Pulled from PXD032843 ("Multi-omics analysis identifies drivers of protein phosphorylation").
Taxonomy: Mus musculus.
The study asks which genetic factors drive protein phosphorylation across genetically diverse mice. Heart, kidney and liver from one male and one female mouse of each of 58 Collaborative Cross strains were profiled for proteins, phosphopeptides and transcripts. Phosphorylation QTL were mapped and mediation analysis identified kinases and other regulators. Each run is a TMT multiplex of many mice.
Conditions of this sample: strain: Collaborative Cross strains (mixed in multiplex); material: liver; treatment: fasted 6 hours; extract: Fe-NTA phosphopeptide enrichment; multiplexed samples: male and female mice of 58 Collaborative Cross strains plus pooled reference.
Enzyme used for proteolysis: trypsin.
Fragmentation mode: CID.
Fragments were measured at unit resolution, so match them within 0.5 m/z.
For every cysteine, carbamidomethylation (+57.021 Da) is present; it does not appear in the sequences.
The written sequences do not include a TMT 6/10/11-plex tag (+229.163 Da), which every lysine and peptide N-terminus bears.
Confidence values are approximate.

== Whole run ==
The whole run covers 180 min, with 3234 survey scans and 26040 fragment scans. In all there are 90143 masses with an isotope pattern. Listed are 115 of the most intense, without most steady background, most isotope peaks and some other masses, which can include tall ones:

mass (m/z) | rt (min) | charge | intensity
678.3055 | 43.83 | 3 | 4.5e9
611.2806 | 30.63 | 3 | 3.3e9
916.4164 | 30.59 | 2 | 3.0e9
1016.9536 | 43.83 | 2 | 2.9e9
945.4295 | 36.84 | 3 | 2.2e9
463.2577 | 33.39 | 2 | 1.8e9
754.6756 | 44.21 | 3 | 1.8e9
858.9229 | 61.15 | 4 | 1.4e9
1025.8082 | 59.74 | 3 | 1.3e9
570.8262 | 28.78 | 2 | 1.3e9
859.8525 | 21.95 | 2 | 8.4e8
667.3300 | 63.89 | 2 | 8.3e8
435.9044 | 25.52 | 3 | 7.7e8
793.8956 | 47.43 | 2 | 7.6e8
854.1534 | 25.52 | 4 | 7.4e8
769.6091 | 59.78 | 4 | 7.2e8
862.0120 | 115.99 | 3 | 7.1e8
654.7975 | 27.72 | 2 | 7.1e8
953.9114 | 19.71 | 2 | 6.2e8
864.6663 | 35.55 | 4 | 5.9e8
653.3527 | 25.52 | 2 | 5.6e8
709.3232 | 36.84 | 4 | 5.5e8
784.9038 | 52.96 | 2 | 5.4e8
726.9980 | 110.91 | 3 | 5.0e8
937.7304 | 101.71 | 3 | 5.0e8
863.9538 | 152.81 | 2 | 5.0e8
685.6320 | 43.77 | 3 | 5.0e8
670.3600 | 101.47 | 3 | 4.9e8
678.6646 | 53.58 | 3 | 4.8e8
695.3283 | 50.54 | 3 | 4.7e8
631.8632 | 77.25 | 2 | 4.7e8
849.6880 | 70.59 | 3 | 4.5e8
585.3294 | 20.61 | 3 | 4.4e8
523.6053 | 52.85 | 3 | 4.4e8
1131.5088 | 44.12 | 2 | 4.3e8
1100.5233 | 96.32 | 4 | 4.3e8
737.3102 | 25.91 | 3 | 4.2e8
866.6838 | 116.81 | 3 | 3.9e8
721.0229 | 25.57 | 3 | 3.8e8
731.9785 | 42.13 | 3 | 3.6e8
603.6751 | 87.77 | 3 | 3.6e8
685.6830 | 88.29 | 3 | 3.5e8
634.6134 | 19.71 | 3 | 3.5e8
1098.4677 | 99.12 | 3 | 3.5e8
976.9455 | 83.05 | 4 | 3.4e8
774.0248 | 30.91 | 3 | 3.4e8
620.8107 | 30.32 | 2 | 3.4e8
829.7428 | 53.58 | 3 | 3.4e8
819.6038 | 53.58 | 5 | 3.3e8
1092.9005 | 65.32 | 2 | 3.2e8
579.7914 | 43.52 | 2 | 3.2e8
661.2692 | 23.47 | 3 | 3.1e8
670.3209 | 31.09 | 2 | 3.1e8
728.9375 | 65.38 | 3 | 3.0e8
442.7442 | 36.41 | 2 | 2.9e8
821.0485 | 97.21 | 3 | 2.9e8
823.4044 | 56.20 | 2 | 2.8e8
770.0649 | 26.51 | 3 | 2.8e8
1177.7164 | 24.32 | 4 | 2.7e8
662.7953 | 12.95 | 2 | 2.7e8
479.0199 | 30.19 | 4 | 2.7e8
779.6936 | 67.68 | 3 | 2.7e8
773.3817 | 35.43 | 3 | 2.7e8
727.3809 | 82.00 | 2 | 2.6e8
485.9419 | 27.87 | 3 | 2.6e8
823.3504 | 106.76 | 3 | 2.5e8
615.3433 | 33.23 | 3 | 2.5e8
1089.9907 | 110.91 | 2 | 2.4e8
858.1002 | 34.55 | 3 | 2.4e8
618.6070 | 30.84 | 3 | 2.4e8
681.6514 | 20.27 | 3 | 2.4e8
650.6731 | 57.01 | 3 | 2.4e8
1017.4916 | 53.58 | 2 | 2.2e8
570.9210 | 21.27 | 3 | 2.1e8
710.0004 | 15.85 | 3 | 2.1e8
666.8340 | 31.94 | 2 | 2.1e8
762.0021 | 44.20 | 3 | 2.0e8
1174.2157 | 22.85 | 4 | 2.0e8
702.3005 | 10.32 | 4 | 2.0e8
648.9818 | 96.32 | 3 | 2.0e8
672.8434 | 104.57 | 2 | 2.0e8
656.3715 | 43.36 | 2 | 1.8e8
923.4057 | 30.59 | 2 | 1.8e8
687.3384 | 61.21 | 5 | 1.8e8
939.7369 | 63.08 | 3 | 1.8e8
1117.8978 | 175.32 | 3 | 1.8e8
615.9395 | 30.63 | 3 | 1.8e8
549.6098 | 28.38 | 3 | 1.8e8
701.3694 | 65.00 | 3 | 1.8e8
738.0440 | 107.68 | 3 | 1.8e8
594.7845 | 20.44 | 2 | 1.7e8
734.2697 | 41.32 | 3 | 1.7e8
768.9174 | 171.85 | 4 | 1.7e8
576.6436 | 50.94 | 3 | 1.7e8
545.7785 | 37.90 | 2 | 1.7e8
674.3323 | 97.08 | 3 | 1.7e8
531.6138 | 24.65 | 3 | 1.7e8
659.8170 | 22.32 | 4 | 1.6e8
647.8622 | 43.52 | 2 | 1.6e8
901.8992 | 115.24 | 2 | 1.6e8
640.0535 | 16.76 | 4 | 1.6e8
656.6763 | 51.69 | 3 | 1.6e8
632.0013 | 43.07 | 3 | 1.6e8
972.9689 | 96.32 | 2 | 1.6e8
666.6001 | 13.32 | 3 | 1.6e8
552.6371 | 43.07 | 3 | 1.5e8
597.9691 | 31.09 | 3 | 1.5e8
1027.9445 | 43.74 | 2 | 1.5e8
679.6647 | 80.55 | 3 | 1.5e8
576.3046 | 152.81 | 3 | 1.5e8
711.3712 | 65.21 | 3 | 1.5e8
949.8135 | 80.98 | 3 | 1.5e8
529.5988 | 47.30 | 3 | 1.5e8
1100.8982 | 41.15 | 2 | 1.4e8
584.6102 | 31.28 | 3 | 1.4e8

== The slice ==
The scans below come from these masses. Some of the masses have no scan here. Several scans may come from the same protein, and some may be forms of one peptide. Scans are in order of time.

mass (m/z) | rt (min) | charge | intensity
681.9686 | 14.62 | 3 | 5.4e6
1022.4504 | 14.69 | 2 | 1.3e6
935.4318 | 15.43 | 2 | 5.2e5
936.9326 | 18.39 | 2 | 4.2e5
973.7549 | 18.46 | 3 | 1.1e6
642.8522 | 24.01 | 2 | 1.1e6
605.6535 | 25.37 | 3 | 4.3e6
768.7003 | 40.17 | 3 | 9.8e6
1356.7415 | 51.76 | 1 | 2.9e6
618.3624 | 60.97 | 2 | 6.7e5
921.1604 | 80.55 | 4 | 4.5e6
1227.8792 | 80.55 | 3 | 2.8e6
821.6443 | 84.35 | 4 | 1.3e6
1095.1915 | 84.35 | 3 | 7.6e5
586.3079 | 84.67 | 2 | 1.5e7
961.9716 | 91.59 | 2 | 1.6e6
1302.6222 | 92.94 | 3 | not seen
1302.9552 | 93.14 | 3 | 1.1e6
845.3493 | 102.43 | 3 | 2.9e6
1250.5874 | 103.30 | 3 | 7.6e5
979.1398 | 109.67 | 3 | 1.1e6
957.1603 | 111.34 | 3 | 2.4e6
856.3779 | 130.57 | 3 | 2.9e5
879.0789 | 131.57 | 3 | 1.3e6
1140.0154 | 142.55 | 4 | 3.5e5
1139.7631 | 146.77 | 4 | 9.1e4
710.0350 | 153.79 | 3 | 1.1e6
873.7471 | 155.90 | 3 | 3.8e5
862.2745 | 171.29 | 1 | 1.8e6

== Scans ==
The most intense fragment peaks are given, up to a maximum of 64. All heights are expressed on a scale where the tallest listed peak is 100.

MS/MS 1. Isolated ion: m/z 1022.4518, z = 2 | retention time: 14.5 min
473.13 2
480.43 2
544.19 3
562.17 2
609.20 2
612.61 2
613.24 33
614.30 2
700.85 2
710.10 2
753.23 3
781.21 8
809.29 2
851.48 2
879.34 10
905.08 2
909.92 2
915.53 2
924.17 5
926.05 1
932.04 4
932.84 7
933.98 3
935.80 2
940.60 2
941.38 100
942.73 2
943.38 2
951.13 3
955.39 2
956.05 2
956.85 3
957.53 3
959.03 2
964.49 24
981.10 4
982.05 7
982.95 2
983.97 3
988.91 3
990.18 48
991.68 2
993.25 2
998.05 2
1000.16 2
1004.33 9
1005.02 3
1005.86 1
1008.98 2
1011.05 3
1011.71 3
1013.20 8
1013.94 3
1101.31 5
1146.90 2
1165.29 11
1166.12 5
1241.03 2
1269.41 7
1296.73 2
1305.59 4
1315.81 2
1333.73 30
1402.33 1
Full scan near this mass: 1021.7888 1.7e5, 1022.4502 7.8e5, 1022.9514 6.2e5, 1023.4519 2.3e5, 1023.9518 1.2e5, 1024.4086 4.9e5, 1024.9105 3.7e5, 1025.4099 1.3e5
Proposed peptide: ENAS[Phospho]PAPGTTAEEAM[Oxidation]SR
Est. probability: 99%
Source protein: Large proline-rich protein BAG6 (Bag6, Q9Z1R2)
Assignments: 613.24 -> b4-H3PO4, 1333.73 -> y13, 1165.29 -> y11, 879.34 -> b6, 781.21 -> b6-H3PO4, 1013.20 -> precursor-H2O²⁺, 1166.12 -> y11 M+1, 544.19 -> b3, 473.13 -> b2, 614.30 -> b4-H3PO4 M+1, 851.48 -> a6, 609.20 -> y5, 809.29 -> y7

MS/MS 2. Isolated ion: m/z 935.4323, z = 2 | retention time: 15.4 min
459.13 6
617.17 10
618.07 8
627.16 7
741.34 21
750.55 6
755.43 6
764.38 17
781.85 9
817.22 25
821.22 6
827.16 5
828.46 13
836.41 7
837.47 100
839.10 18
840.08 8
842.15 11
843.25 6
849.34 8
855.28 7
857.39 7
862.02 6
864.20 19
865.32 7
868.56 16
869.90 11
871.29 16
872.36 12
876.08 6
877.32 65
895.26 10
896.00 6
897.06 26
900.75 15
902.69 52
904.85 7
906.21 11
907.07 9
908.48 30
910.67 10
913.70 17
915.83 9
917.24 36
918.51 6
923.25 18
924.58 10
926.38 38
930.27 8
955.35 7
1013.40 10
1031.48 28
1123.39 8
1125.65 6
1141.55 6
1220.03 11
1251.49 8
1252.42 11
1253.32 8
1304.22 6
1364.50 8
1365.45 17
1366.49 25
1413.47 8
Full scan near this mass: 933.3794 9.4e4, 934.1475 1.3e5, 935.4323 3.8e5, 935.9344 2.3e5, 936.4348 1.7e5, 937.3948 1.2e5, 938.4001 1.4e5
Proposed peptide: EGSQGELTPANS[Phospho]QSR
Est. probability: 50%
Other candidates: EGSQGELTPANSQS[Phospho]R, 40%
Source protein: COP9 signalosome complex subunit 1 (Gps1, G3UXW9)
Assignments (best match): 926.38 -> precursor-H2O²⁺, 1031.48 -> b8, 817.22 -> b6, 741.34 -> y7-H3PO4, 839.10 -> y7, 923.25 -> y8-NH3, 842.15 -> y8-H3PO4, 1013.40 -> b8-H2O, 1413.47 -> y14-H3PO4, 840.08 -> y7 M+1, 930.27 -> b7, 955.35 -> y9-H3PO4, 821.22 -> y7-H2O, 1141.55 -> y11-H3PO4, 459.13 -> y4-H3PO4, 843.25 -> y8-H3PO4 M+1

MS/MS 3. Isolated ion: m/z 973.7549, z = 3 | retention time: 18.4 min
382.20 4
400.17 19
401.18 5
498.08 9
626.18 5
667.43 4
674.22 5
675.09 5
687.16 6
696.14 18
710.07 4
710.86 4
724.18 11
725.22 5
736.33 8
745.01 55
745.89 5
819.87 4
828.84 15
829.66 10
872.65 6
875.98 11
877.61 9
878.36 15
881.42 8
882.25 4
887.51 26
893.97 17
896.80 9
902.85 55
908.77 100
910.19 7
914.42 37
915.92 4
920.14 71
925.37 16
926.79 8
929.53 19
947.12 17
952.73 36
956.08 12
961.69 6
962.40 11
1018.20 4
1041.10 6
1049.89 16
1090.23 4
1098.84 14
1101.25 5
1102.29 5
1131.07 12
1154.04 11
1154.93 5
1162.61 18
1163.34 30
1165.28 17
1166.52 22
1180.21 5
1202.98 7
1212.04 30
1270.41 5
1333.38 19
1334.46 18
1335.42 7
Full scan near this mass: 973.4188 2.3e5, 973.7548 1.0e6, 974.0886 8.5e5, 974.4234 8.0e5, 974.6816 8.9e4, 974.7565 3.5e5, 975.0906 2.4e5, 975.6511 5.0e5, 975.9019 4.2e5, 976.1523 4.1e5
Proposed peptide: TS[Phospho]PEPQRENAS[Phospho]PAPGTTAEEAM[Oxidation]SR
Est. probability: 85%
Source protein: Large proline-rich protein BAG6 (Bag6, Q9Z1R2)
Assignments: 745.01 -> b11-H3PO4²⁺, 1163.34 -> y21²⁺, 1333.38 -> y13, 400.17 -> b2-H3PO4, 1334.46 -> y13 M+1, 1162.61 -> y22-H3PO4²⁺, 1165.28 -> y11, 1049.89 -> y19²⁺ or y20-H3PO4²⁺, 828.84 -> b13-H3PO4²⁺, 878.36 -> b13²⁺, 1098.84 -> y20²⁺, 724.18 -> b4, 1154.04 -> y21-H2O²⁺, 498.08 -> b2, 877.61 -> b14-H3PO4²⁺, 926.79 -> b14²⁺, 1041.10 -> y19-H2O²⁺, 725.22 -> b4 M+1, 401.18 -> b2-H3PO4 M+1, 675.09 -> b9²⁺, 667.43 -> y13²⁺

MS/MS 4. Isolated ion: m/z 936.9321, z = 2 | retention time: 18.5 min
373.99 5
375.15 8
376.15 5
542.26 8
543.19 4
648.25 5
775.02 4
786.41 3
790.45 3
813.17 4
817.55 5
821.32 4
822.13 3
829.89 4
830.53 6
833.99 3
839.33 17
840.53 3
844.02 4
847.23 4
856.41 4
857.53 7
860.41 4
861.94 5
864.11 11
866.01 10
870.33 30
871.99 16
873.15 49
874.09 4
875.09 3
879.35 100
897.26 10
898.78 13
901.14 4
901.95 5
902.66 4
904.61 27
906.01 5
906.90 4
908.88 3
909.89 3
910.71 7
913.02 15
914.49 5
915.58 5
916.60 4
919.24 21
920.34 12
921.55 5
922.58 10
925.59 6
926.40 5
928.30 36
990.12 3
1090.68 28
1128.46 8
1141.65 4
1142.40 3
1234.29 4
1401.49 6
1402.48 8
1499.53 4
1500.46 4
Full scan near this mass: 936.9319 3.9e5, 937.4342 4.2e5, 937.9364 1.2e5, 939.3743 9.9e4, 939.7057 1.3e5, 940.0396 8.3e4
Proposed peptide: GSPAPSSAS[Phospho]SSASDLSR
Est. probability: 25%
Other candidates: GSPAPSS[Phospho]ASSSASDLSR, 20%; GSPAPS[Phospho]SASSSASDLSR, 15%; GSPAPSSASSS[Phospho]ASDLSR, 10%
Source protein: COP9 signalosome complex subunit 1 (Gps1, G3UXW9), if the peptide is right
Assignments (best match): 928.30 -> precursor-H2O²⁺, 542.26 -> b4, 375.15 -> y3, 1402.48 -> y14, 1401.49 -> y15-H3PO4, 373.99 -> b2, 648.25 -> y6, 1234.29 -> y12, 856.41 -> a8, 813.17 -> b7, 1499.53 -> y15, 1500.46 -> y15 M+1

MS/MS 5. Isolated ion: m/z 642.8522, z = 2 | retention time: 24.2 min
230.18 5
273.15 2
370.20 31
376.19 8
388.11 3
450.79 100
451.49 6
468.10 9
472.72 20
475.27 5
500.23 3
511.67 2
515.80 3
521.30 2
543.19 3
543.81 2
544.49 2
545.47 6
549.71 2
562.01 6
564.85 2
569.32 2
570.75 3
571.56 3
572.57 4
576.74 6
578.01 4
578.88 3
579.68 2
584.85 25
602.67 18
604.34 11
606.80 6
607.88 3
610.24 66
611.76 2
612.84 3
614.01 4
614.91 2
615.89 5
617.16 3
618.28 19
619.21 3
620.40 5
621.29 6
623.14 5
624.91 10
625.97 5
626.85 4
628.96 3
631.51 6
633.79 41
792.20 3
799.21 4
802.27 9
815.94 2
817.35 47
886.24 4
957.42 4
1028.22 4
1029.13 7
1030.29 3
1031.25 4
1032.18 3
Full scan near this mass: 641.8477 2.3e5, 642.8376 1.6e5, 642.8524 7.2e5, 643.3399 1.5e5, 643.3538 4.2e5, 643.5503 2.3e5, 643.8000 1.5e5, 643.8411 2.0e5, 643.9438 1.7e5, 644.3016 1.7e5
Proposed peptide: AS[Phospho]PSASVK
Est. probability: 98%
Source protein: Zinc finger and BTB domain containing 21 (Zbtb21, E9Q444)
Assignments: 817.35 -> y6, 633.79 -> precursor-H2O²⁺, 370.20 -> b2-H3PO4, 468.10 -> b2, 376.19 -> y1, 475.27 -> y2, 792.20 -> b6-H2O, 273.15 -> a1

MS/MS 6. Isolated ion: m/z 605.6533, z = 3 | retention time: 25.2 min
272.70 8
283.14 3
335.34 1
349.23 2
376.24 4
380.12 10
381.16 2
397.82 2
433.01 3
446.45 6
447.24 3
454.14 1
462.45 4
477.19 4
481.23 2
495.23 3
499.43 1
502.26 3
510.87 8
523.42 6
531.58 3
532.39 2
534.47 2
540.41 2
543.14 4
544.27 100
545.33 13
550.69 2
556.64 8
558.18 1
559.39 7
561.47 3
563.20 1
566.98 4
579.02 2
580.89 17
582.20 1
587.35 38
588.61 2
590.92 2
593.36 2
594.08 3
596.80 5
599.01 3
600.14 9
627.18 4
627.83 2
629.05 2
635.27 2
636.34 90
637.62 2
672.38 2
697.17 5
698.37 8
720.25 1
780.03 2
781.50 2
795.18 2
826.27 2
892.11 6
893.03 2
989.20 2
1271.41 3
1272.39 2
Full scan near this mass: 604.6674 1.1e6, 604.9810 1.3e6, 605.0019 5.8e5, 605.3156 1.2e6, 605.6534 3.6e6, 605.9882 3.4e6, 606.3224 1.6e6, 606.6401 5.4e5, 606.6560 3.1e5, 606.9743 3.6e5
Proposed peptide: T[Phospho]EGTPPPPGQPAK
Est. probability: 65%
Other candidates: TEGT[Phospho]PPPPGQPAK, 35%
Source protein: HECT domain E3 ubiquitin protein ligase 4 (Hectd4, E9Q2E4)
Assignments (best match): 544.27 -> y3, 636.34 -> b10²⁺, 587.35 -> b10-H3PO4²⁺, 545.33 -> y3 M+1, 698.37 -> b4, 272.70 -> y3²⁺, 510.87 -> y8²⁺, 559.39 -> y9²⁺, 523.42 -> b9-H3PO4²⁺, 697.17 -> b5-H3PO4, 462.45 -> y7²⁺, 376.24 -> y1, 1271.41 -> b10, 672.38 -> y4, 1272.39 -> b10 M+1

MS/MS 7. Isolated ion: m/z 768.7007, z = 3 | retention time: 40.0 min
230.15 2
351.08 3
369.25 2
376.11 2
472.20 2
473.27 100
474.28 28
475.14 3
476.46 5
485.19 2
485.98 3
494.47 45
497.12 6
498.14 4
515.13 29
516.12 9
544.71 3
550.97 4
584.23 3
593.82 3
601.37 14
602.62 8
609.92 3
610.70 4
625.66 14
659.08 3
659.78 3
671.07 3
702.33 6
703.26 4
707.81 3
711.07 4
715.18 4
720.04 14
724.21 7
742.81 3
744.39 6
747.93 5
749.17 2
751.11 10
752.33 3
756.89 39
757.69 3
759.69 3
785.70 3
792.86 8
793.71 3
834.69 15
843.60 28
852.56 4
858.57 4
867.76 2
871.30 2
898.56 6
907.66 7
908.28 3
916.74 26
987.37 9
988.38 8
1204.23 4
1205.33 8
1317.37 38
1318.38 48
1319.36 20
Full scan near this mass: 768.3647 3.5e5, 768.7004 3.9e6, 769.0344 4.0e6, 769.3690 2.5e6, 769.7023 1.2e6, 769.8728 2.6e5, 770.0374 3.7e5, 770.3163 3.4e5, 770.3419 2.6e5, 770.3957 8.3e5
Proposed peptide: TQSSS[Phospho]CEDLPSTTQPK
Est. probability: 35%
Other candidates: TQSS[Phospho]SCEDLPSTTQPK, 30%; TQS[Phospho]SSCEDLPSTTQPK, 20%
Source protein: Isoform 3 of Peripheral plasma membrane protein CASK (Cask, O70589-3)
Assignments (best match): 473.27 -> y2, 494.47 -> y7²⁺, 1317.37 -> b9, 843.60 -> b13-H2O²⁺, 474.28 -> y2 M+1, 916.74 -> b14²⁺, 601.37 -> y3, 751.11 -> b11²⁺, 987.37 -> y7 or y15²⁺, 1204.23 -> b8, 550.97 -> y8²⁺, 584.23 -> y3-NH3, 707.81 -> b10²⁺, 376.11 -> y1

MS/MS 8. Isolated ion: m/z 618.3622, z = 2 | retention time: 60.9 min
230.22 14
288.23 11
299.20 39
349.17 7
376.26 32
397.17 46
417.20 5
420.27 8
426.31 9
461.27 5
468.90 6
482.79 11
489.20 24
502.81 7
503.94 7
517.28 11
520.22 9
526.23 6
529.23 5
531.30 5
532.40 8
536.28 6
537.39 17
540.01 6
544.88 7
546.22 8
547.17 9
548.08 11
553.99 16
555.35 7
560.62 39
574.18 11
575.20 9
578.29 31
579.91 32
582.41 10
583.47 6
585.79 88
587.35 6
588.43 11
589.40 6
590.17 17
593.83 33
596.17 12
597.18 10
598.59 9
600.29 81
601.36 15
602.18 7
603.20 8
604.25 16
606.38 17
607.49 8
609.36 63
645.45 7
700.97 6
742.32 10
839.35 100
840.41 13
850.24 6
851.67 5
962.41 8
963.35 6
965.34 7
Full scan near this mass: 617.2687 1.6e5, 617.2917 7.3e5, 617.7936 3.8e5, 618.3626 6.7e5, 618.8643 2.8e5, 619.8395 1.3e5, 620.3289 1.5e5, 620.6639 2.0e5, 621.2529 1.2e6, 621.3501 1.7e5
Proposed peptide: S[Phospho]PPGVLK
Est. probability: 90%
Source protein: TRAF-type zinc finger domain-containing protein 1 (Trafd1, Q3UDK1)
Assignments: 839.35 -> y6, 609.36 -> precursor-H2O²⁺, 397.17 -> b1, 376.26 -> y1, 489.20 -> y2, 840.41 -> y6 M+1, 588.43 -> y3, 742.32 -> y5, 420.27 -> y6²⁺, 645.45 -> y4

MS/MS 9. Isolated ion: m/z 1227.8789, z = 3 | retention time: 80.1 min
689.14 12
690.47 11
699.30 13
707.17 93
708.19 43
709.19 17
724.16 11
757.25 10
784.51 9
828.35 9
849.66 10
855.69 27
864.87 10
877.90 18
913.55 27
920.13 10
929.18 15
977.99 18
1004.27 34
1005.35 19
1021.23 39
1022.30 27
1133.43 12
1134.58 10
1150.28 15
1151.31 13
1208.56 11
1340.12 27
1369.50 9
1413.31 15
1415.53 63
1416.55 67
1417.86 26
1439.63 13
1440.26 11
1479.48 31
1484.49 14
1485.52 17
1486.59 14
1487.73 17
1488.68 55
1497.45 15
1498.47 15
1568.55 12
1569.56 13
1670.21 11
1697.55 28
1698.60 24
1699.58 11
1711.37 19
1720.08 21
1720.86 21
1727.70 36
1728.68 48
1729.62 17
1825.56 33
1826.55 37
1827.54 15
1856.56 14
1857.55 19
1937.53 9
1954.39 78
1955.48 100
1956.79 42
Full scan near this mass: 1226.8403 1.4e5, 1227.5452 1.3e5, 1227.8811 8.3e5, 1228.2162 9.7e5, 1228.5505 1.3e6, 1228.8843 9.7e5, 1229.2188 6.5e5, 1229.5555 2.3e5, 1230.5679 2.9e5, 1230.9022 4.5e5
Proposed peptide: LEEGVAS[Phospho]DEEEAEGAEPGSAPGQEPEAPPPATPQ
Est. probability: 90%
Source protein: Myosin-14 (Myh14, Q6URW6)
Assignments: 707.17 -> y7, 1416.55 -> y14 M+1, 1415.53 -> y14, 1728.68 -> y18 M+1, 708.19 -> y7 M+1, 1826.55 -> b15 M+1, 1727.70 -> y18, 1004.27 -> y10, 1825.56 -> b15, 1479.48 -> b11-H2O or b27-H2O²⁺, 1697.55 -> b13, 1698.60 -> b13 M+1, 1720.08 -> b32²⁺, 1005.35 -> y10 M+1, 1498.47 -> b11 M+1, 1497.45 -> b11, 1856.56 -> b16-H3PO4 or y19, 1486.59 -> y15, 1569.56 -> b12 M+1, 1133.43 -> y11 or b21-H3PO4²⁺, 1568.55 -> b12, 689.14 -> y7-H2O, 757.25 -> b5, 828.35 -> b6

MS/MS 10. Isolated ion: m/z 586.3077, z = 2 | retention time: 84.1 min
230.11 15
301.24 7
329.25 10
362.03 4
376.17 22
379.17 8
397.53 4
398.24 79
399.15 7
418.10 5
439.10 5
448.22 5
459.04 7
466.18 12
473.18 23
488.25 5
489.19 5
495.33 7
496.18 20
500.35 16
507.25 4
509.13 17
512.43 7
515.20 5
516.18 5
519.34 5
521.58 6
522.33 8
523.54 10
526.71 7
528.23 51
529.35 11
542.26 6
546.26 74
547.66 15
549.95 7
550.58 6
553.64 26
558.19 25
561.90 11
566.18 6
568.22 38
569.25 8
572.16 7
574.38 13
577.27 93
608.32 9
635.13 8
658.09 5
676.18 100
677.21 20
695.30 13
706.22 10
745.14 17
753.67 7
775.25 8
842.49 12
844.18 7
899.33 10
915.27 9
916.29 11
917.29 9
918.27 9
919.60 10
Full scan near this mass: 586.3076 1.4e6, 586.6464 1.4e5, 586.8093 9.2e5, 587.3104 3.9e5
Proposed peptide: VS[Phospho]PLSFGR
Est. probability: 99%
Source protein: Caveolae-associated protein 2 (Cavin2, Q63918)
Assignments: 676.18 -> y6, 577.27 -> precursor-H2O²⁺, 398.24 -> b2-H3PO4, 496.18 -> b2, 677.21 -> y6 M+1, 695.30 -> b5-H3PO4, 466.18 -> y4, 842.49 -> b6-H3PO4, 706.22 -> b4, 329.25 -> b1, 899.33 -> b7-H3PO4, 608.32 -> b4-H3PO4, 379.17 -> y3, 775.25 -> b5-H2O, 301.24 -> a1, 495.33 -> b3-H3PO4, 399.15 -> b2-H3PO4 M+1, 448.22 -> y4-H2O

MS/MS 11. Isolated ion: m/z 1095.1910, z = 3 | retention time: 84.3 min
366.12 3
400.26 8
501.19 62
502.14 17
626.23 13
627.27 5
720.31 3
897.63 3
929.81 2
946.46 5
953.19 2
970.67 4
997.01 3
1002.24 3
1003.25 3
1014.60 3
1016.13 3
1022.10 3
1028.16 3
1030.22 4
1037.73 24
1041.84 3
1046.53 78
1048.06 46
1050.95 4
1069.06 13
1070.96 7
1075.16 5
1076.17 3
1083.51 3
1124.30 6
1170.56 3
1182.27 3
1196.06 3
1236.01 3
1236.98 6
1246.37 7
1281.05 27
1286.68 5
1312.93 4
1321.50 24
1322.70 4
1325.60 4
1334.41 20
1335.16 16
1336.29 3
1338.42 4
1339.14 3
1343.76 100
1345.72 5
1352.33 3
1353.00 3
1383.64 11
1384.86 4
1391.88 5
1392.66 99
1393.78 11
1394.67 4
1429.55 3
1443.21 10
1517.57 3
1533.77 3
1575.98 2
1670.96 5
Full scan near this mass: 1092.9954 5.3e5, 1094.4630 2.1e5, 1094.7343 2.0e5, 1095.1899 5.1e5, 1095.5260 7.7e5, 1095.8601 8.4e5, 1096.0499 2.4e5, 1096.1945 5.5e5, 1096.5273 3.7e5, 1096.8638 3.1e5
Proposed peptide: VGDPPQTLPEEPMEVQGAERTS[Phospho]PEPQR
Est. probability: 85%
Other candidates: VGDPPQTLPEEPMEVQGAERT[Phospho]SPEPQR, 10%
Source protein: Large proline-rich protein BAG6 (Bag6, Q9Z1R2)
Assignments (best match): 1343.76 -> y23²⁺, 1392.66 -> b11, 501.19 -> b3, 1281.05 -> b22-H3PO4²⁺, 1037.73 -> b8, 1334.41 -> y23-H2O²⁺, 502.14 -> b3 M+1, 626.23 -> y5, 400.26 -> y3, 627.27 -> y5 M+1, 946.46 -> y16²⁺

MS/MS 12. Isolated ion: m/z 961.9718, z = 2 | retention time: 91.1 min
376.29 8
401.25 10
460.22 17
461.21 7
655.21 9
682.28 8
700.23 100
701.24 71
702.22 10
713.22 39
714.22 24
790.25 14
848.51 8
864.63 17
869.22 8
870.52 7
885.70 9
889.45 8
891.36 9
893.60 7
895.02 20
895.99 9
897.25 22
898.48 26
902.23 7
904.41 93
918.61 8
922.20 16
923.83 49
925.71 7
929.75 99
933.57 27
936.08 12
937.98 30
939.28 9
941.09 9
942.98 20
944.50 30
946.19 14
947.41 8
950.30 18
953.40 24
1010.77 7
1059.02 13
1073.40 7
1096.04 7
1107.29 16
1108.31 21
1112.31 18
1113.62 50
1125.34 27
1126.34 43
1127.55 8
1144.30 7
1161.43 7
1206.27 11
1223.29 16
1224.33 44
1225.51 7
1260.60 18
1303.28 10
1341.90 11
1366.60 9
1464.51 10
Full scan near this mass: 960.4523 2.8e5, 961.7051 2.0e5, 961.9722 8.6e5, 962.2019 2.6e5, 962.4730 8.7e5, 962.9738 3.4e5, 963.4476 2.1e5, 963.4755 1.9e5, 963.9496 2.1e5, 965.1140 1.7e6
Proposed peptide: TEPSS[Phospho]PLSDPSDIIR
Est. probability: 70%
Other candidates: TEPS[Phospho]SPLSDPSDIIR, 25%
Source protein: Zinc finger and BTB domain containing 21 (Zbtb21, E9Q444)
Assignments (best match): 700.23 -> y6, 713.22 -> b5-H3PO4, 1125.34 -> b9-H3PO4, 714.22 -> b5-H3PO4 M+1, 1108.31 -> b8, 1112.31 -> y10, 460.22 -> b2, 1223.29 -> b9, 401.25 -> y3, 1366.60 -> y12, 682.28 -> y6-H2O, 461.21 -> b2 M+1, 902.23 -> y8

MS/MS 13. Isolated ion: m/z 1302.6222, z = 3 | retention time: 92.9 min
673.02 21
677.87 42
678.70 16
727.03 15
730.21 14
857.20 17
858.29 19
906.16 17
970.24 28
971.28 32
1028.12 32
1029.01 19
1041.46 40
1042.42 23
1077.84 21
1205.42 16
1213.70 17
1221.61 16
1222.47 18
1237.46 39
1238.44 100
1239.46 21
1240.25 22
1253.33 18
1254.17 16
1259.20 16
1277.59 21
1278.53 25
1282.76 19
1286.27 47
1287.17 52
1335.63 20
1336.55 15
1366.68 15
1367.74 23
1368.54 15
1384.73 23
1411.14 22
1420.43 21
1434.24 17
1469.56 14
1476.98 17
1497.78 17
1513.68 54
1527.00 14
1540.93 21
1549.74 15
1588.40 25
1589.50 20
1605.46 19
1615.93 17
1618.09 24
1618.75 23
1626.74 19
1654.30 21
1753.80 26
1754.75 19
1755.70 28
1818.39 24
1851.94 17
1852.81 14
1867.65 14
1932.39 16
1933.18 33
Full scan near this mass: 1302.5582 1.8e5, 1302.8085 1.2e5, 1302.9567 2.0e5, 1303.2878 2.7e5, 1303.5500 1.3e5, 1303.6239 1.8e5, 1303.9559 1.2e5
Proposed peptide: RGNNSAVGS[Phospho]NADLTIEEDEEEEPVALQQAQQVR
Est. probability: 50%
Other candidates: RGNNS[Phospho]AVGSNADLTIEEDEEEEPVALQQAQQVR, 35%
Source protein: Caveolae-associated protein 2 (Cavin2, Q63918)
Assignments (best match): 1238.44 -> a10, 1286.27 -> b22-H3PO4²⁺, 677.87 -> b12-H3PO4²⁺, 1041.46 -> y9, 1237.46 -> y11, 1028.12 -> b18-H3PO4²⁺, 970.24 -> y8 or b17-H3PO4²⁺, 1753.80 -> y15, 1618.09 -> y29²⁺, 1042.42 -> y9 M+1, 1754.75 -> y15 M+1, 857.20 -> y7, 906.16 -> b16-H3PO4²⁺, 1221.61 -> b21-H3PO4²⁺, 1366.68 -> y12

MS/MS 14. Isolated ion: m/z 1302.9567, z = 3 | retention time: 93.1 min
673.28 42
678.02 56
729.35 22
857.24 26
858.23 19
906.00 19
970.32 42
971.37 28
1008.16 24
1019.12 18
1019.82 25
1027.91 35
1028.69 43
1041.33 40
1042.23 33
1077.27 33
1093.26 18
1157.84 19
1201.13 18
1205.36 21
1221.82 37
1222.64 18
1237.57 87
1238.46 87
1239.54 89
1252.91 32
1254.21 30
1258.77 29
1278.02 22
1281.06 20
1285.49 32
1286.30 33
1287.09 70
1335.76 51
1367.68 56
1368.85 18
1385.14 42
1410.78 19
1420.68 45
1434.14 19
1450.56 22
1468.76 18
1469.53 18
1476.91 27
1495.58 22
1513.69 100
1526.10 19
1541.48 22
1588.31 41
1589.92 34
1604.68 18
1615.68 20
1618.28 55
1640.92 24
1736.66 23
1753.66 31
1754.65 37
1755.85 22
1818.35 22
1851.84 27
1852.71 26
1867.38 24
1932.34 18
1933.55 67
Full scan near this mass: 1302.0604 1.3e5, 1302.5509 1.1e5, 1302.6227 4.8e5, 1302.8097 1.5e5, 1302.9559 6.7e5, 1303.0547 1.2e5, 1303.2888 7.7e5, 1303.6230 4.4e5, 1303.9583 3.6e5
Proposed peptide: RGNNSAVGS[Phospho]NADLTIEEDEEEEPVALQQAQQVR at M+1
Est. probability: 15%
Other candidates: RGNN[Deamidated]S[Phospho]AVGSNADLTIEEDEEEEPVALQQAQQVR, 15%; RGNNS[Phospho]AVGSN[Deamidated]ADLTIEEDEEEEPVALQQAQQVR, 15%; RGN[Deamidated]NS[Phospho]AVGSNADLTIEEDEEEEPVALQQAQQVR, 15%
Source protein: Caveolae-associated protein 2 (Cavin2, Q63918), if the peptide is right
Assignments (best match): 1239.54 -> b11-H3PO4, 1237.57 -> y11, 678.02 -> b12-H3PO4²⁺, 1618.28 -> y29²⁺, 970.32 -> y8, 1041.33 -> y9, 1221.82 -> b21-H3PO4²⁺, 1754.65 -> y15 M+1, 1027.91 -> b18-H3PO4²⁺, 1042.23 -> y9 M+1, 1077.27 -> b18²⁺, 1286.30 -> b22-H3PO4²⁺, 1285.49 -> y22²⁺, 1753.66 -> y15, 971.37 -> y8 M+1, 857.24 -> y7, 1019.82 -> b17²⁺, 1736.66 -> y15-NH3, 729.35 -> y6, 1495.58 -> y13, 906.00 -> b16-H3PO4²⁺, 1468.76 -> b25²⁺

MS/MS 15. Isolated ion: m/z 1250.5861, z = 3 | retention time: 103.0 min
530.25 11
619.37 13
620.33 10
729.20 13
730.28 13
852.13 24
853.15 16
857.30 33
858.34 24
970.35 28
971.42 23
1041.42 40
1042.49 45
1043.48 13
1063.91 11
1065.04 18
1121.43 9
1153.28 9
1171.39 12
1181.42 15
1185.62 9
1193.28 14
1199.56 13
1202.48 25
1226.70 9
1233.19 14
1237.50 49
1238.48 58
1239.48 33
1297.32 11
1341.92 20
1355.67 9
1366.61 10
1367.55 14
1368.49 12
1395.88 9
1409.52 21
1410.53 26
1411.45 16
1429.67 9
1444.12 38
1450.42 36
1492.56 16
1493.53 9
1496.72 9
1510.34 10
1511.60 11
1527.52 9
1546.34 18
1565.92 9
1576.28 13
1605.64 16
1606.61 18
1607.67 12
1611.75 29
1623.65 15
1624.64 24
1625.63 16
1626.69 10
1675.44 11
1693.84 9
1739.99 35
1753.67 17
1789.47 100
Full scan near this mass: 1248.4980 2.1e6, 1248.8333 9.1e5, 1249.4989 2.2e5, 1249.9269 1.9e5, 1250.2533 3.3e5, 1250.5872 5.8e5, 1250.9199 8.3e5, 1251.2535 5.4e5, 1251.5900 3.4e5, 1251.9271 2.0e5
Proposed peptide: GNNS[Phospho]AVGSNADLTIEEDEEEEPVALQQAQQVR
Est. probability: 65%
Other candidates: GNNSAVGS[Phospho]NADLTIEEDEEEEPVALQQAQQVR, 20%
Source protein: Caveolae-associated protein 2 (Cavin2, Q63918)
Assignments (best match): 1237.50 -> y11, 1041.42 -> y9, 857.30 -> y7, 970.35 -> y8, 852.13 -> b6, 1624.64 -> y14, 858.34 -> y7 M+1, 1409.52 -> b12, 1341.92 -> b24-H3PO4²⁺, 1606.61 -> y14-H2O or b14-NH3, 1753.67 -> y15, 1492.56 -> b13-H2O, 853.15 -> b6 M+1, 1605.64 -> b14-H2O, 1623.65 -> b14, 1181.42 -> b10, 619.37 -> y11²⁺, 729.20 -> y6, 1171.39 -> y20²⁺, 1063.91 -> y18²⁺, 1675.44 -> y30²⁺, 530.25 -> y4, 1366.61 -> y12, 1493.53 -> b13-H2O M+1

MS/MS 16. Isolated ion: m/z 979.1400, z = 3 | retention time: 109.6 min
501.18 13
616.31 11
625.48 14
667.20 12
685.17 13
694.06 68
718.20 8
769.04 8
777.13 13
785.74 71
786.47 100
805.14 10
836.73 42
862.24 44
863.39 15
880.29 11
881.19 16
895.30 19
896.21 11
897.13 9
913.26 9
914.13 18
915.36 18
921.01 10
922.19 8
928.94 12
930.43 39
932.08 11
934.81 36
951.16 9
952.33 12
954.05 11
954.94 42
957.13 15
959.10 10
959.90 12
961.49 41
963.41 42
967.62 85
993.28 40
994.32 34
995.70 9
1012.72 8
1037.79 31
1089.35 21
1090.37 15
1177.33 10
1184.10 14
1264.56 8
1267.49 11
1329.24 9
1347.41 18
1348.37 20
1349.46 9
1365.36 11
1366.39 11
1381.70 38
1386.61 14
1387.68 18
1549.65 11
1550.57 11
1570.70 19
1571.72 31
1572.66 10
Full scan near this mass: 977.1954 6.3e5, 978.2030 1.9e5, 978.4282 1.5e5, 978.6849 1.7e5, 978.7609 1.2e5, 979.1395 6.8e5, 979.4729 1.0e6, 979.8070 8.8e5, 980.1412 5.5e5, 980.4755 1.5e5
Proposed peptide: PSSPS[Phospho]PMPSSTPSPSLNLGSTEEAIR
Est. probability: 45%
Other candidates: PSSPSPMPS[Phospho]STPSPSLNLGSTEEAIR, 10%; PSS[Phospho]PSPMPSSTPSPSLNLGSTEEAIR, 10%; PSSPSPMPSST[Phospho]PSPSLNLGSTEEAIR, 10%
Source protein: Caveolae-associated protein 2 (Cavin2, Q63918), if the peptide is right
Assignments (best match): 785.74 -> y15²⁺, 694.06 -> y13²⁺, 862.24 -> b6 or y8, 836.73 -> y16²⁺, 993.28 -> b7, 1037.79 -> y20²⁺ or b18²⁺, 1089.35 -> y10, 1570.70 -> y15, 895.30 -> b7-H3PO4, 1347.41 -> b11-H2O, 1386.61 -> y13, 501.18 -> b3, 667.20 -> b5-H3PO4, 1550.57 -> b13 M+1, 1549.65 -> b13, 1365.36 -> b11, 1366.39 -> b11 M+1, 1267.49 -> b11-H3PO4, 932.08 -> b17-H3PO4²⁺, 880.29 -> y17²⁺, 896.21 -> b7-H3PO4 M+1, 1177.33 -> b9, 805.14 -> y7, 718.20 -> y6, 1264.56 -> b10

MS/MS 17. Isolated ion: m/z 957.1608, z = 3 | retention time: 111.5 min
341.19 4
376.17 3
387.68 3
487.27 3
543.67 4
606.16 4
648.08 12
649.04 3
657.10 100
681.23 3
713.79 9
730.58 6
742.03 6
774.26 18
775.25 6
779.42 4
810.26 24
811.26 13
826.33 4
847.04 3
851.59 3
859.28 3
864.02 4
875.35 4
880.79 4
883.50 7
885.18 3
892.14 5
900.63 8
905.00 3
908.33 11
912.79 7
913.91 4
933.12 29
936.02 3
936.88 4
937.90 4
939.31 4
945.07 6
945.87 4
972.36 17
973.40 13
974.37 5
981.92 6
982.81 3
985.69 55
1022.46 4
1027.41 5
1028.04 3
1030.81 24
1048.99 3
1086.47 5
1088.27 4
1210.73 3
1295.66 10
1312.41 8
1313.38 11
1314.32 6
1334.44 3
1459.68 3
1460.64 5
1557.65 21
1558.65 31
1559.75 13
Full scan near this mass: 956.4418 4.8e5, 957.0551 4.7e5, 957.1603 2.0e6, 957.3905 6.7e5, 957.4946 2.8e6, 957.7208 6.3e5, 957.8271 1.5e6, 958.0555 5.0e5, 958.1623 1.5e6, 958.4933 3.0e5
Proposed peptide: IQPLEPDS[Phospho]PTGLPENPTPATEK
Est. probability: 85%
Other candidates: IQPLEPDSPT[Phospho]GLPENPTPATEK, 10%
Source protein: Zinc finger and BTB domain containing 21 (Zbtb21, E9Q444)
Assignments (best match): 657.10 -> y10²⁺, 933.12 -> y16-H3PO4²⁺, 810.26 -> b5, 1030.81 -> y17²⁺, 1557.65 -> b12, 774.26 -> y5, 972.36 -> y7, 811.26 -> b5 M+1, 973.40 -> y7 M+1, 713.79 -> b11-H2O²⁺ or y11²⁺, 1312.41 -> y10, 775.25 -> y5 M+1, 1086.47 -> y8, 606.16 -> y3, 1022.46 -> b7, 543.67 -> y8²⁺, 681.23 -> b4, 387.68 -> y5²⁺, 1459.68 -> b12-H3PO4, 376.17 -> y1

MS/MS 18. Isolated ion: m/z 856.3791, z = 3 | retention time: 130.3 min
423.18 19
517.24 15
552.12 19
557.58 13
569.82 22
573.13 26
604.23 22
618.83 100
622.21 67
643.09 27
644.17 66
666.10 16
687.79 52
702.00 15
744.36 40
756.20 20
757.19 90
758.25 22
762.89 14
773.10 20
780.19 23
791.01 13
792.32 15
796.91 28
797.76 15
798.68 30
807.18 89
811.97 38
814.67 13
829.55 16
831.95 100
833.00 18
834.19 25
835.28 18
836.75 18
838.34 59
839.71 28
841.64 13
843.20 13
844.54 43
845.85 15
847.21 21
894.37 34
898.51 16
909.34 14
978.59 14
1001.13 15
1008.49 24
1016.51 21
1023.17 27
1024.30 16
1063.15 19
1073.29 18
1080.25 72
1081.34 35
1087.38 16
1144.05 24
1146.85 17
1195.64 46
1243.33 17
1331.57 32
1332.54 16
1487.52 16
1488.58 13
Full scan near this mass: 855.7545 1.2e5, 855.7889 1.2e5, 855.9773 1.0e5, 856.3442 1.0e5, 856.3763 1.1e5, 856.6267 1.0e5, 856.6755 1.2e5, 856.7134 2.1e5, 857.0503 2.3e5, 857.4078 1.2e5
Proposed peptide: SM[Oxidation]S[Phospho]APSDLEMIGNEDLEFTR
Est. probability: 60%
Other candidates: S[Phospho]M[Oxidation]SAPSDLEMIGNEDLEFTR, 35%; SM[Oxidation]SAPS[Phospho]DLEMIGNEDLEFTR, 5%
Source protein: HECT domain E3 ubiquitin protein ligase 4 (Hectd4, E9Q2E4)
Assignments (best match): 1080.25 -> y9, 687.79 -> b10²⁺, 744.36 -> b11²⁺, 1081.34 -> y9 M+1, 894.37 -> b14²⁺, 1008.49 -> b16²⁺, 780.19 -> y6, 604.23 -> b4-H3PO4, 1016.51 -> b8-H3PO4, 773.10 -> b12²⁺, 552.12 -> y4, 423.18 -> y3, 1073.29 -> b17²⁺, 1243.33 -> b9, 1146.85 -> b18²⁺, 1487.52 -> b11, 909.34 -> y7, 1488.58 -> b11 M+1, 841.64 -> y14²⁺

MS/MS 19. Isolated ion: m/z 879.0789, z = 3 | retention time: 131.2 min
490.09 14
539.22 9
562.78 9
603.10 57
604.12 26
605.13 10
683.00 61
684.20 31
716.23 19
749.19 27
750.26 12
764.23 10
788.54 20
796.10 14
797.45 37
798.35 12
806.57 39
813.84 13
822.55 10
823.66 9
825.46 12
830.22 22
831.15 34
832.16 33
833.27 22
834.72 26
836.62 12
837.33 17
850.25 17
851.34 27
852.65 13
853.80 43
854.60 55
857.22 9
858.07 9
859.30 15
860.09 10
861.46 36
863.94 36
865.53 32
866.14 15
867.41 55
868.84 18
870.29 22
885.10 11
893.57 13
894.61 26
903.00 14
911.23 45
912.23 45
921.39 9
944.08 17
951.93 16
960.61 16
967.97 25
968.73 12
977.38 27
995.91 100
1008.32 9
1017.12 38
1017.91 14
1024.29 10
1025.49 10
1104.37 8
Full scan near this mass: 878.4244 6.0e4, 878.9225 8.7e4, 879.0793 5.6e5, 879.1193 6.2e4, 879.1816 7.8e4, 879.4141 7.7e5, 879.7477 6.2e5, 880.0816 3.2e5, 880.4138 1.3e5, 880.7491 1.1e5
Proposed peptide: FICVTPTTCS[Phospho]NTIDLPM[Oxidation]SPR
Est. probability: 40%
Other candidates: FICVTPTT[Phospho]CSNTIDLPM[Oxidation]SPR, 15%; FICVTPTTCSNT[Phospho]IDLPM[Oxidation]SPR, 15%; FICVTPT[Phospho]TCSNTIDLPM[Oxidation]SPR, 10%
Source protein: Signal transducer and activator of transcription 3 (Stat3, P42227)
Assignments (best match): 603.10 -> y5, 911.23 -> b14-H3PO4²⁺, 853.80 -> b13-H3PO4²⁺, 1017.12 -> b15²⁺, 797.45 -> b12-H3PO4²⁺, 831.15 -> y7, 749.19 -> b4, 604.12 -> y5 M+1, 967.97 -> b15-H3PO4²⁺, 716.23 -> y6, 850.25 -> b5, 490.09 -> b2, 903.00 -> b13²⁺, 750.26 -> b4 M+1

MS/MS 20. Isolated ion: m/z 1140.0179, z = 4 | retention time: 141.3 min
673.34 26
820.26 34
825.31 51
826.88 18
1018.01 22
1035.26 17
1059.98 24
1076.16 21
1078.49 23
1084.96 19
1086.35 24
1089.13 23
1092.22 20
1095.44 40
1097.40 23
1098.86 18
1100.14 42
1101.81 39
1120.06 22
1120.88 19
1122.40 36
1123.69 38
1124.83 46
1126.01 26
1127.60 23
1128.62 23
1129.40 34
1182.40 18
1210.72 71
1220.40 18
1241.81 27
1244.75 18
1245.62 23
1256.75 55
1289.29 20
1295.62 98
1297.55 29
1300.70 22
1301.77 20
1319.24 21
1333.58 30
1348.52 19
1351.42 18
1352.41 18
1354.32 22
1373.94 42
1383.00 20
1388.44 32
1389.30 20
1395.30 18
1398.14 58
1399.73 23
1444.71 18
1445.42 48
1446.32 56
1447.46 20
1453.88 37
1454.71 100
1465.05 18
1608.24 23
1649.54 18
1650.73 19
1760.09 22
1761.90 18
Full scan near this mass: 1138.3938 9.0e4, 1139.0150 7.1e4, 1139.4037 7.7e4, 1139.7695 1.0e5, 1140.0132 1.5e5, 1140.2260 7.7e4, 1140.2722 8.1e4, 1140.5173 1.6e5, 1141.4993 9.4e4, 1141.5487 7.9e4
Proposed peptide: LEDQM[Oxidation]QEDREEGSFTEGLS[Phospho]EASLPSGLMEGSAEDAEK at M+1
Est. probability: 15%
Other candidates: LEDQM[Oxidation]QEDREEGS[Phospho]FTEGLSEASLPSGLMEGSAEDAEK at M+1, 15%; LEDQM[Oxidation]QEDREEGSFT[Phospho]EGLSEASLPSGLMEGSAEDAEK at M+1, 10%; LEDQM[Oxidation]QEDREEGSFTEGLSEAS[Phospho]LPSGLMEGSAEDAEK at M+1, 10%
Source protein: Caveolae-associated protein 2 (Cavin2, Q63918), if the peptide is right
Assignments (best match): 1295.62 -> y10, 825.31 -> b11²⁺ or y14²⁺, 1453.88 -> b24-H3PO4²⁺ or b23²⁺, 820.26 -> y5, 673.34 -> y4-H2O, 1059.98 -> y19-H3PO4²⁺, 1354.32 -> b21²⁺, 1383.00 -> y24²⁺, 1348.52 -> b22-H3PO4²⁺

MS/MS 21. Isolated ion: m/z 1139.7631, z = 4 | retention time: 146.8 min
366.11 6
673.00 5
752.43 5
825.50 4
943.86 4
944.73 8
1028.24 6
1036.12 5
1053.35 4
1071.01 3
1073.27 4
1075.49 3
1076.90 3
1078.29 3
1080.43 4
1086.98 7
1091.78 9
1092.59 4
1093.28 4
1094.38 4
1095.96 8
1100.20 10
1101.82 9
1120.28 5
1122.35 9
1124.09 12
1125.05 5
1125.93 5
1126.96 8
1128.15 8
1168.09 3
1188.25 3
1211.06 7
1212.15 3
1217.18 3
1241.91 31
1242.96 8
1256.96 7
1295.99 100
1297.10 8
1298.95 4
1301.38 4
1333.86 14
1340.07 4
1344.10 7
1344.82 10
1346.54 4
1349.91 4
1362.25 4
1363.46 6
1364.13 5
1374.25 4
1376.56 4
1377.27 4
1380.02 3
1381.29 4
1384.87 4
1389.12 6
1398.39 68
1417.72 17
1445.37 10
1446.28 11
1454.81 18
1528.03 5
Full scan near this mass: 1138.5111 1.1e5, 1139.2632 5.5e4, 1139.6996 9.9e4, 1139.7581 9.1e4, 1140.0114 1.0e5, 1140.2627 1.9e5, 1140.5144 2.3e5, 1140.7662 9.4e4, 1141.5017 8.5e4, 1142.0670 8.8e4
Proposed peptide: LEDQMQEDREEGS[Phospho]FTEGLSEASLPSGLM[Oxidation]EGSAEDAEK
Est. probability: 50%
Other candidates: LEDQM[Oxidation]QEDREEGSFTEGLSEAS[Phospho]LPSGLMEGSAEDAEK, 10%; LEDQM[Oxidation]QEDREEGSFTEGLSEASLPSGLMEGS[Phospho]AEDAEK, 10%; LEDQM[Oxidation]QEDREEGSFTEGLS[Phospho]EASLPSGLMEGSAEDAEK, 5%
Source protein: Caveolae-associated protein 2 (Cavin2, Q63918), if the peptide is right
Assignments (best match): 1446.28 -> b23²⁺, 752.43 -> b10²⁺

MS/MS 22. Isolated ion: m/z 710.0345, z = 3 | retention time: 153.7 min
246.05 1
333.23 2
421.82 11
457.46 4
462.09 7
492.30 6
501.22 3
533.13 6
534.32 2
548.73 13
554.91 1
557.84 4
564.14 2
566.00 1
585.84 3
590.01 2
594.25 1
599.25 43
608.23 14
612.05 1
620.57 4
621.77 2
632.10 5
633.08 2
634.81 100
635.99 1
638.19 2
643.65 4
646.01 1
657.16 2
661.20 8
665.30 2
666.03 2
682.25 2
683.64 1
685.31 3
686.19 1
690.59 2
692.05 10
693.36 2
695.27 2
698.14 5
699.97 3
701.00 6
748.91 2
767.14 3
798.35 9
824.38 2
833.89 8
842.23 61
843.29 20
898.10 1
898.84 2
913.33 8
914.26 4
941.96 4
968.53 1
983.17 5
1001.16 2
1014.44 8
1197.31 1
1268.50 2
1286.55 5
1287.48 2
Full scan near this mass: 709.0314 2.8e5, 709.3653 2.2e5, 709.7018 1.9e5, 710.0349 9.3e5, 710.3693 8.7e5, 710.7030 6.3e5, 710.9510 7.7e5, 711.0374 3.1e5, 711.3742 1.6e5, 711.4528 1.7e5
Proposed peptide: SIQEFS[Phospho]LTAPLVAESAR
Est. probability: 55%
Other candidates: S[Phospho]IQEFSLTAPLVAESAR, 45%
Source protein: Platelet glycoprotein Ib beta chain (Gp1bb, P56400)
Assignments (best match): 634.81 -> b9-H2O²⁺, 842.23 -> y8, 599.25 -> b8-H2O²⁺ or y12-H3PO4²⁺, 843.29 -> y8 M+1, 608.23 -> b8²⁺, 421.82 -> y8²⁺, 692.05 -> b10²⁺, 798.35 -> b12²⁺, 1014.44 -> y10, 833.89 -> b13²⁺, 913.33 -> y9, 462.09 -> y4, 533.13 -> y5, 632.10 -> y6, 1286.55 -> b9, 941.96 -> b15²⁺, 914.26 -> y9 M+1, 699.97 -> b11-H3PO4²⁺, 824.38 -> y8-H2O, 1268.50 -> b9-H2O, 633.08 -> y6 M+1, 1287.48 -> b9 M+1, 534.32 -> y5 M+1

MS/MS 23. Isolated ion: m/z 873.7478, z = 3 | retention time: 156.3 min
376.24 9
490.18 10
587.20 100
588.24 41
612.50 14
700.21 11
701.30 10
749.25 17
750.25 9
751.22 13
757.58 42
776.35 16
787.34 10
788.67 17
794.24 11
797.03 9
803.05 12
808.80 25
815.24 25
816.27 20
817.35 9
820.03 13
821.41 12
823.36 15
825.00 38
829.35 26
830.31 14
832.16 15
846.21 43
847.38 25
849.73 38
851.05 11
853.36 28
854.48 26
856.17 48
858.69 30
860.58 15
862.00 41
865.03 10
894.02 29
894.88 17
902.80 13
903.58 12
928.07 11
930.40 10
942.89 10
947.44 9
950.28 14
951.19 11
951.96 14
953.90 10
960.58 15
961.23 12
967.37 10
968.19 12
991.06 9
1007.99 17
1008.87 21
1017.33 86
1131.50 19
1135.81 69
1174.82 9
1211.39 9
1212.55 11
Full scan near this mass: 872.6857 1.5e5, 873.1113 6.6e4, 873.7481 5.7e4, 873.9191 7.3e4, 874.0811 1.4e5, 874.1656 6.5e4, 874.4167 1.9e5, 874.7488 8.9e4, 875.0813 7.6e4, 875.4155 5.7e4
Proposed peptide: FICVT[Phospho]PTTCSNTIDLPMSPR
Est. probability: 60%
Other candidates: FICVTPTTCS[Phospho]NTIDLPMSPR, 10%; FICVTPTTCSNT[Phospho]IDLPMSPR, 5%; FICVTPTT[Phospho]CSNTIDLPMSPR, 5%
Source protein: Signal transducer and activator of transcription 3 (Stat3, P42227)
Assignments (best match): 587.20 -> y5, 1017.33 -> b15²⁺, 846.21 -> b12²⁺, 588.24 -> y5 M+1, 815.24 -> y7, 1131.50 -> b8-H3PO4 or b17²⁺, 1007.99 -> b15-H2O²⁺, 749.25 -> b4, 960.58 -> b14²⁺, 902.80 -> b13²⁺, 968.19 -> b15-H3PO4²⁺, 700.21 -> y6, 490.18 -> y4 or b2, 930.40 -> b5, 1211.39 -> b8-H2O, 750.25 -> b4 M+1

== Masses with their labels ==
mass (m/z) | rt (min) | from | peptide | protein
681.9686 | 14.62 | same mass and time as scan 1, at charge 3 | ENAS[Phospho]PAPGTTAEEAM[Oxidation]SR | Bag6
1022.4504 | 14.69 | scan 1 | ENAS[Phospho]PAPGTTAEEAM[Oxidation]SR | Bag6
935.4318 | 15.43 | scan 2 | EGSQGELTPANS[Phospho]QSR (site uncertain) | Gps1
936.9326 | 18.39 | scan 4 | GSPAPSSAS[Phospho]SSASDLSR (only a guess) | Gps1, if the peptide is right
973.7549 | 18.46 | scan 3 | TS[Phospho]PEPQRENAS[Phospho]PAPGTTAEEAM[Oxidation]SR | Bag6
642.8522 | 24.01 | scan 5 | AS[Phospho]PSASVK | Zbtb21
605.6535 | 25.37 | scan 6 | T[Phospho]EGTPPPPGQPAK (site uncertain) | Hectd4
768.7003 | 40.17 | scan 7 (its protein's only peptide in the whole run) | TQSSS[Phospho]CEDLPSTTQPK (site uncertain) | Cask (rests on one peptide)
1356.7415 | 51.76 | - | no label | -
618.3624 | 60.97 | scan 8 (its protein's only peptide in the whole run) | S[Phospho]PPGVLK | Trafd1 (rests on one peptide)
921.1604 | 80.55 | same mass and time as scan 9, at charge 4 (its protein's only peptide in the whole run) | LEEGVAS[Phospho]DEEEAEGAEPGSAPGQEPEAPPPATPQ | Myh14 (rests on one peptide)
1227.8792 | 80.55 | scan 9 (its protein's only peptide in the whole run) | LEEGVAS[Phospho]DEEEAEGAEPGSAPGQEPEAPPPATPQ | Myh14 (rests on one peptide)
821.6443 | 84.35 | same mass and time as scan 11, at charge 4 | VGDPPQTLPEEPMEVQGAERTS[Phospho]PEPQR (site uncertain) | Bag6
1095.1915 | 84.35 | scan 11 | VGDPPQTLPEEPMEVQGAERTS[Phospho]PEPQR (site uncertain) | Bag6
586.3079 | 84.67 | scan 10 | VS[Phospho]PLSFGR | Cavin2
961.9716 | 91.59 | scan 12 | TEPSS[Phospho]PLSDPSDIIR (site uncertain) | Zbtb21
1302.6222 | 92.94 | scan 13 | RGNNSAVGS[Phospho]NADLTIEEDEEEEPVALQQAQQVR (site uncertain) | Cavin2
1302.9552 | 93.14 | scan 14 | RGNNSAVGS[Phospho]NADLTIEEDEEEEPVALQQAQQVR at M+1 (only a guess) | Cavin2, if the peptide is right
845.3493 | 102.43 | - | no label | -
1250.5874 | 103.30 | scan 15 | GNNS[Phospho]AVGSNADLTIEEDEEEEPVALQQAQQVR (site uncertain) | Cavin2
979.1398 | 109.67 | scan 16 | PSSPS[Phospho]PMPSSTPSPSLNLGSTEEAIR (only a guess) | Cavin2, if the peptide is right
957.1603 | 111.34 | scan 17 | IQPLEPDS[Phospho]PTGLPENPTPATEK (site uncertain) | Zbtb21
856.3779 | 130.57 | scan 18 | SM[Oxidation]S[Phospho]APSDLEMIGNEDLEFTR (site uncertain) | Hectd4
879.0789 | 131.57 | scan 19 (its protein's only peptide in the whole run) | FICVTPTTCS[Phospho]NTIDLPM[Oxidation]SPR (site uncertain) | Stat3 (rests on one peptide)
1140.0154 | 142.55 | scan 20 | LEDQM[Oxidation]QEDREEGSFTEGLS[Phospho]EASLPSGLMEGSAEDAEK at M+1 (only a guess) | Cavin2, if the peptide is right
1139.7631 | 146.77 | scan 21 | LEDQMQEDREEGS[Phospho]FTEGLSEASLPSGLM[Oxidation]EGSAEDAEK (only a guess) | Cavin2, if the peptide is right
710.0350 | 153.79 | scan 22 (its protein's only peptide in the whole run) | SIQEFS[Phospho]LTAPLVAESAR (site uncertain) | Gp1bb (rests on one peptide)
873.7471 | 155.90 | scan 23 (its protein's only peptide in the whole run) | FICVT[Phospho]PTTCSNTIDLPMSPR (site uncertain) | Stat3 (rests on one peptide)
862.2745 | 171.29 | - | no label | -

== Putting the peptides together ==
- Scans 1, 3 and 11: 3 peptides of Large proline-rich protein BAG6 (Bag6, Q9Z1R2). These scans cover residues 965-1008 of its 1154 residues.
- Scans 5, 12 and 17: 3 peptides of Zinc finger and BTB domain containing 21 (Zbtb21, E9Q444). These scans cover residues 204-211, 459-473 and 1024-1045 of its 1094 residues.
- Scans 6 and 18: 2 peptides of HECT domain E3 ubiquitin protein ligase 4 (Hectd4, E9Q2E4). These scans cover residues 1528-1547 and 2500-2512 of its 4418 residues.
- Scans 10, 13 and 15: 3 peptides of Caveolae-associated protein 2 (Cavin2, Q63918). These scans cover residues 292-299 and 355-387 of its 418 residues. Scans 14, 16, 20 and 21 may belong here too.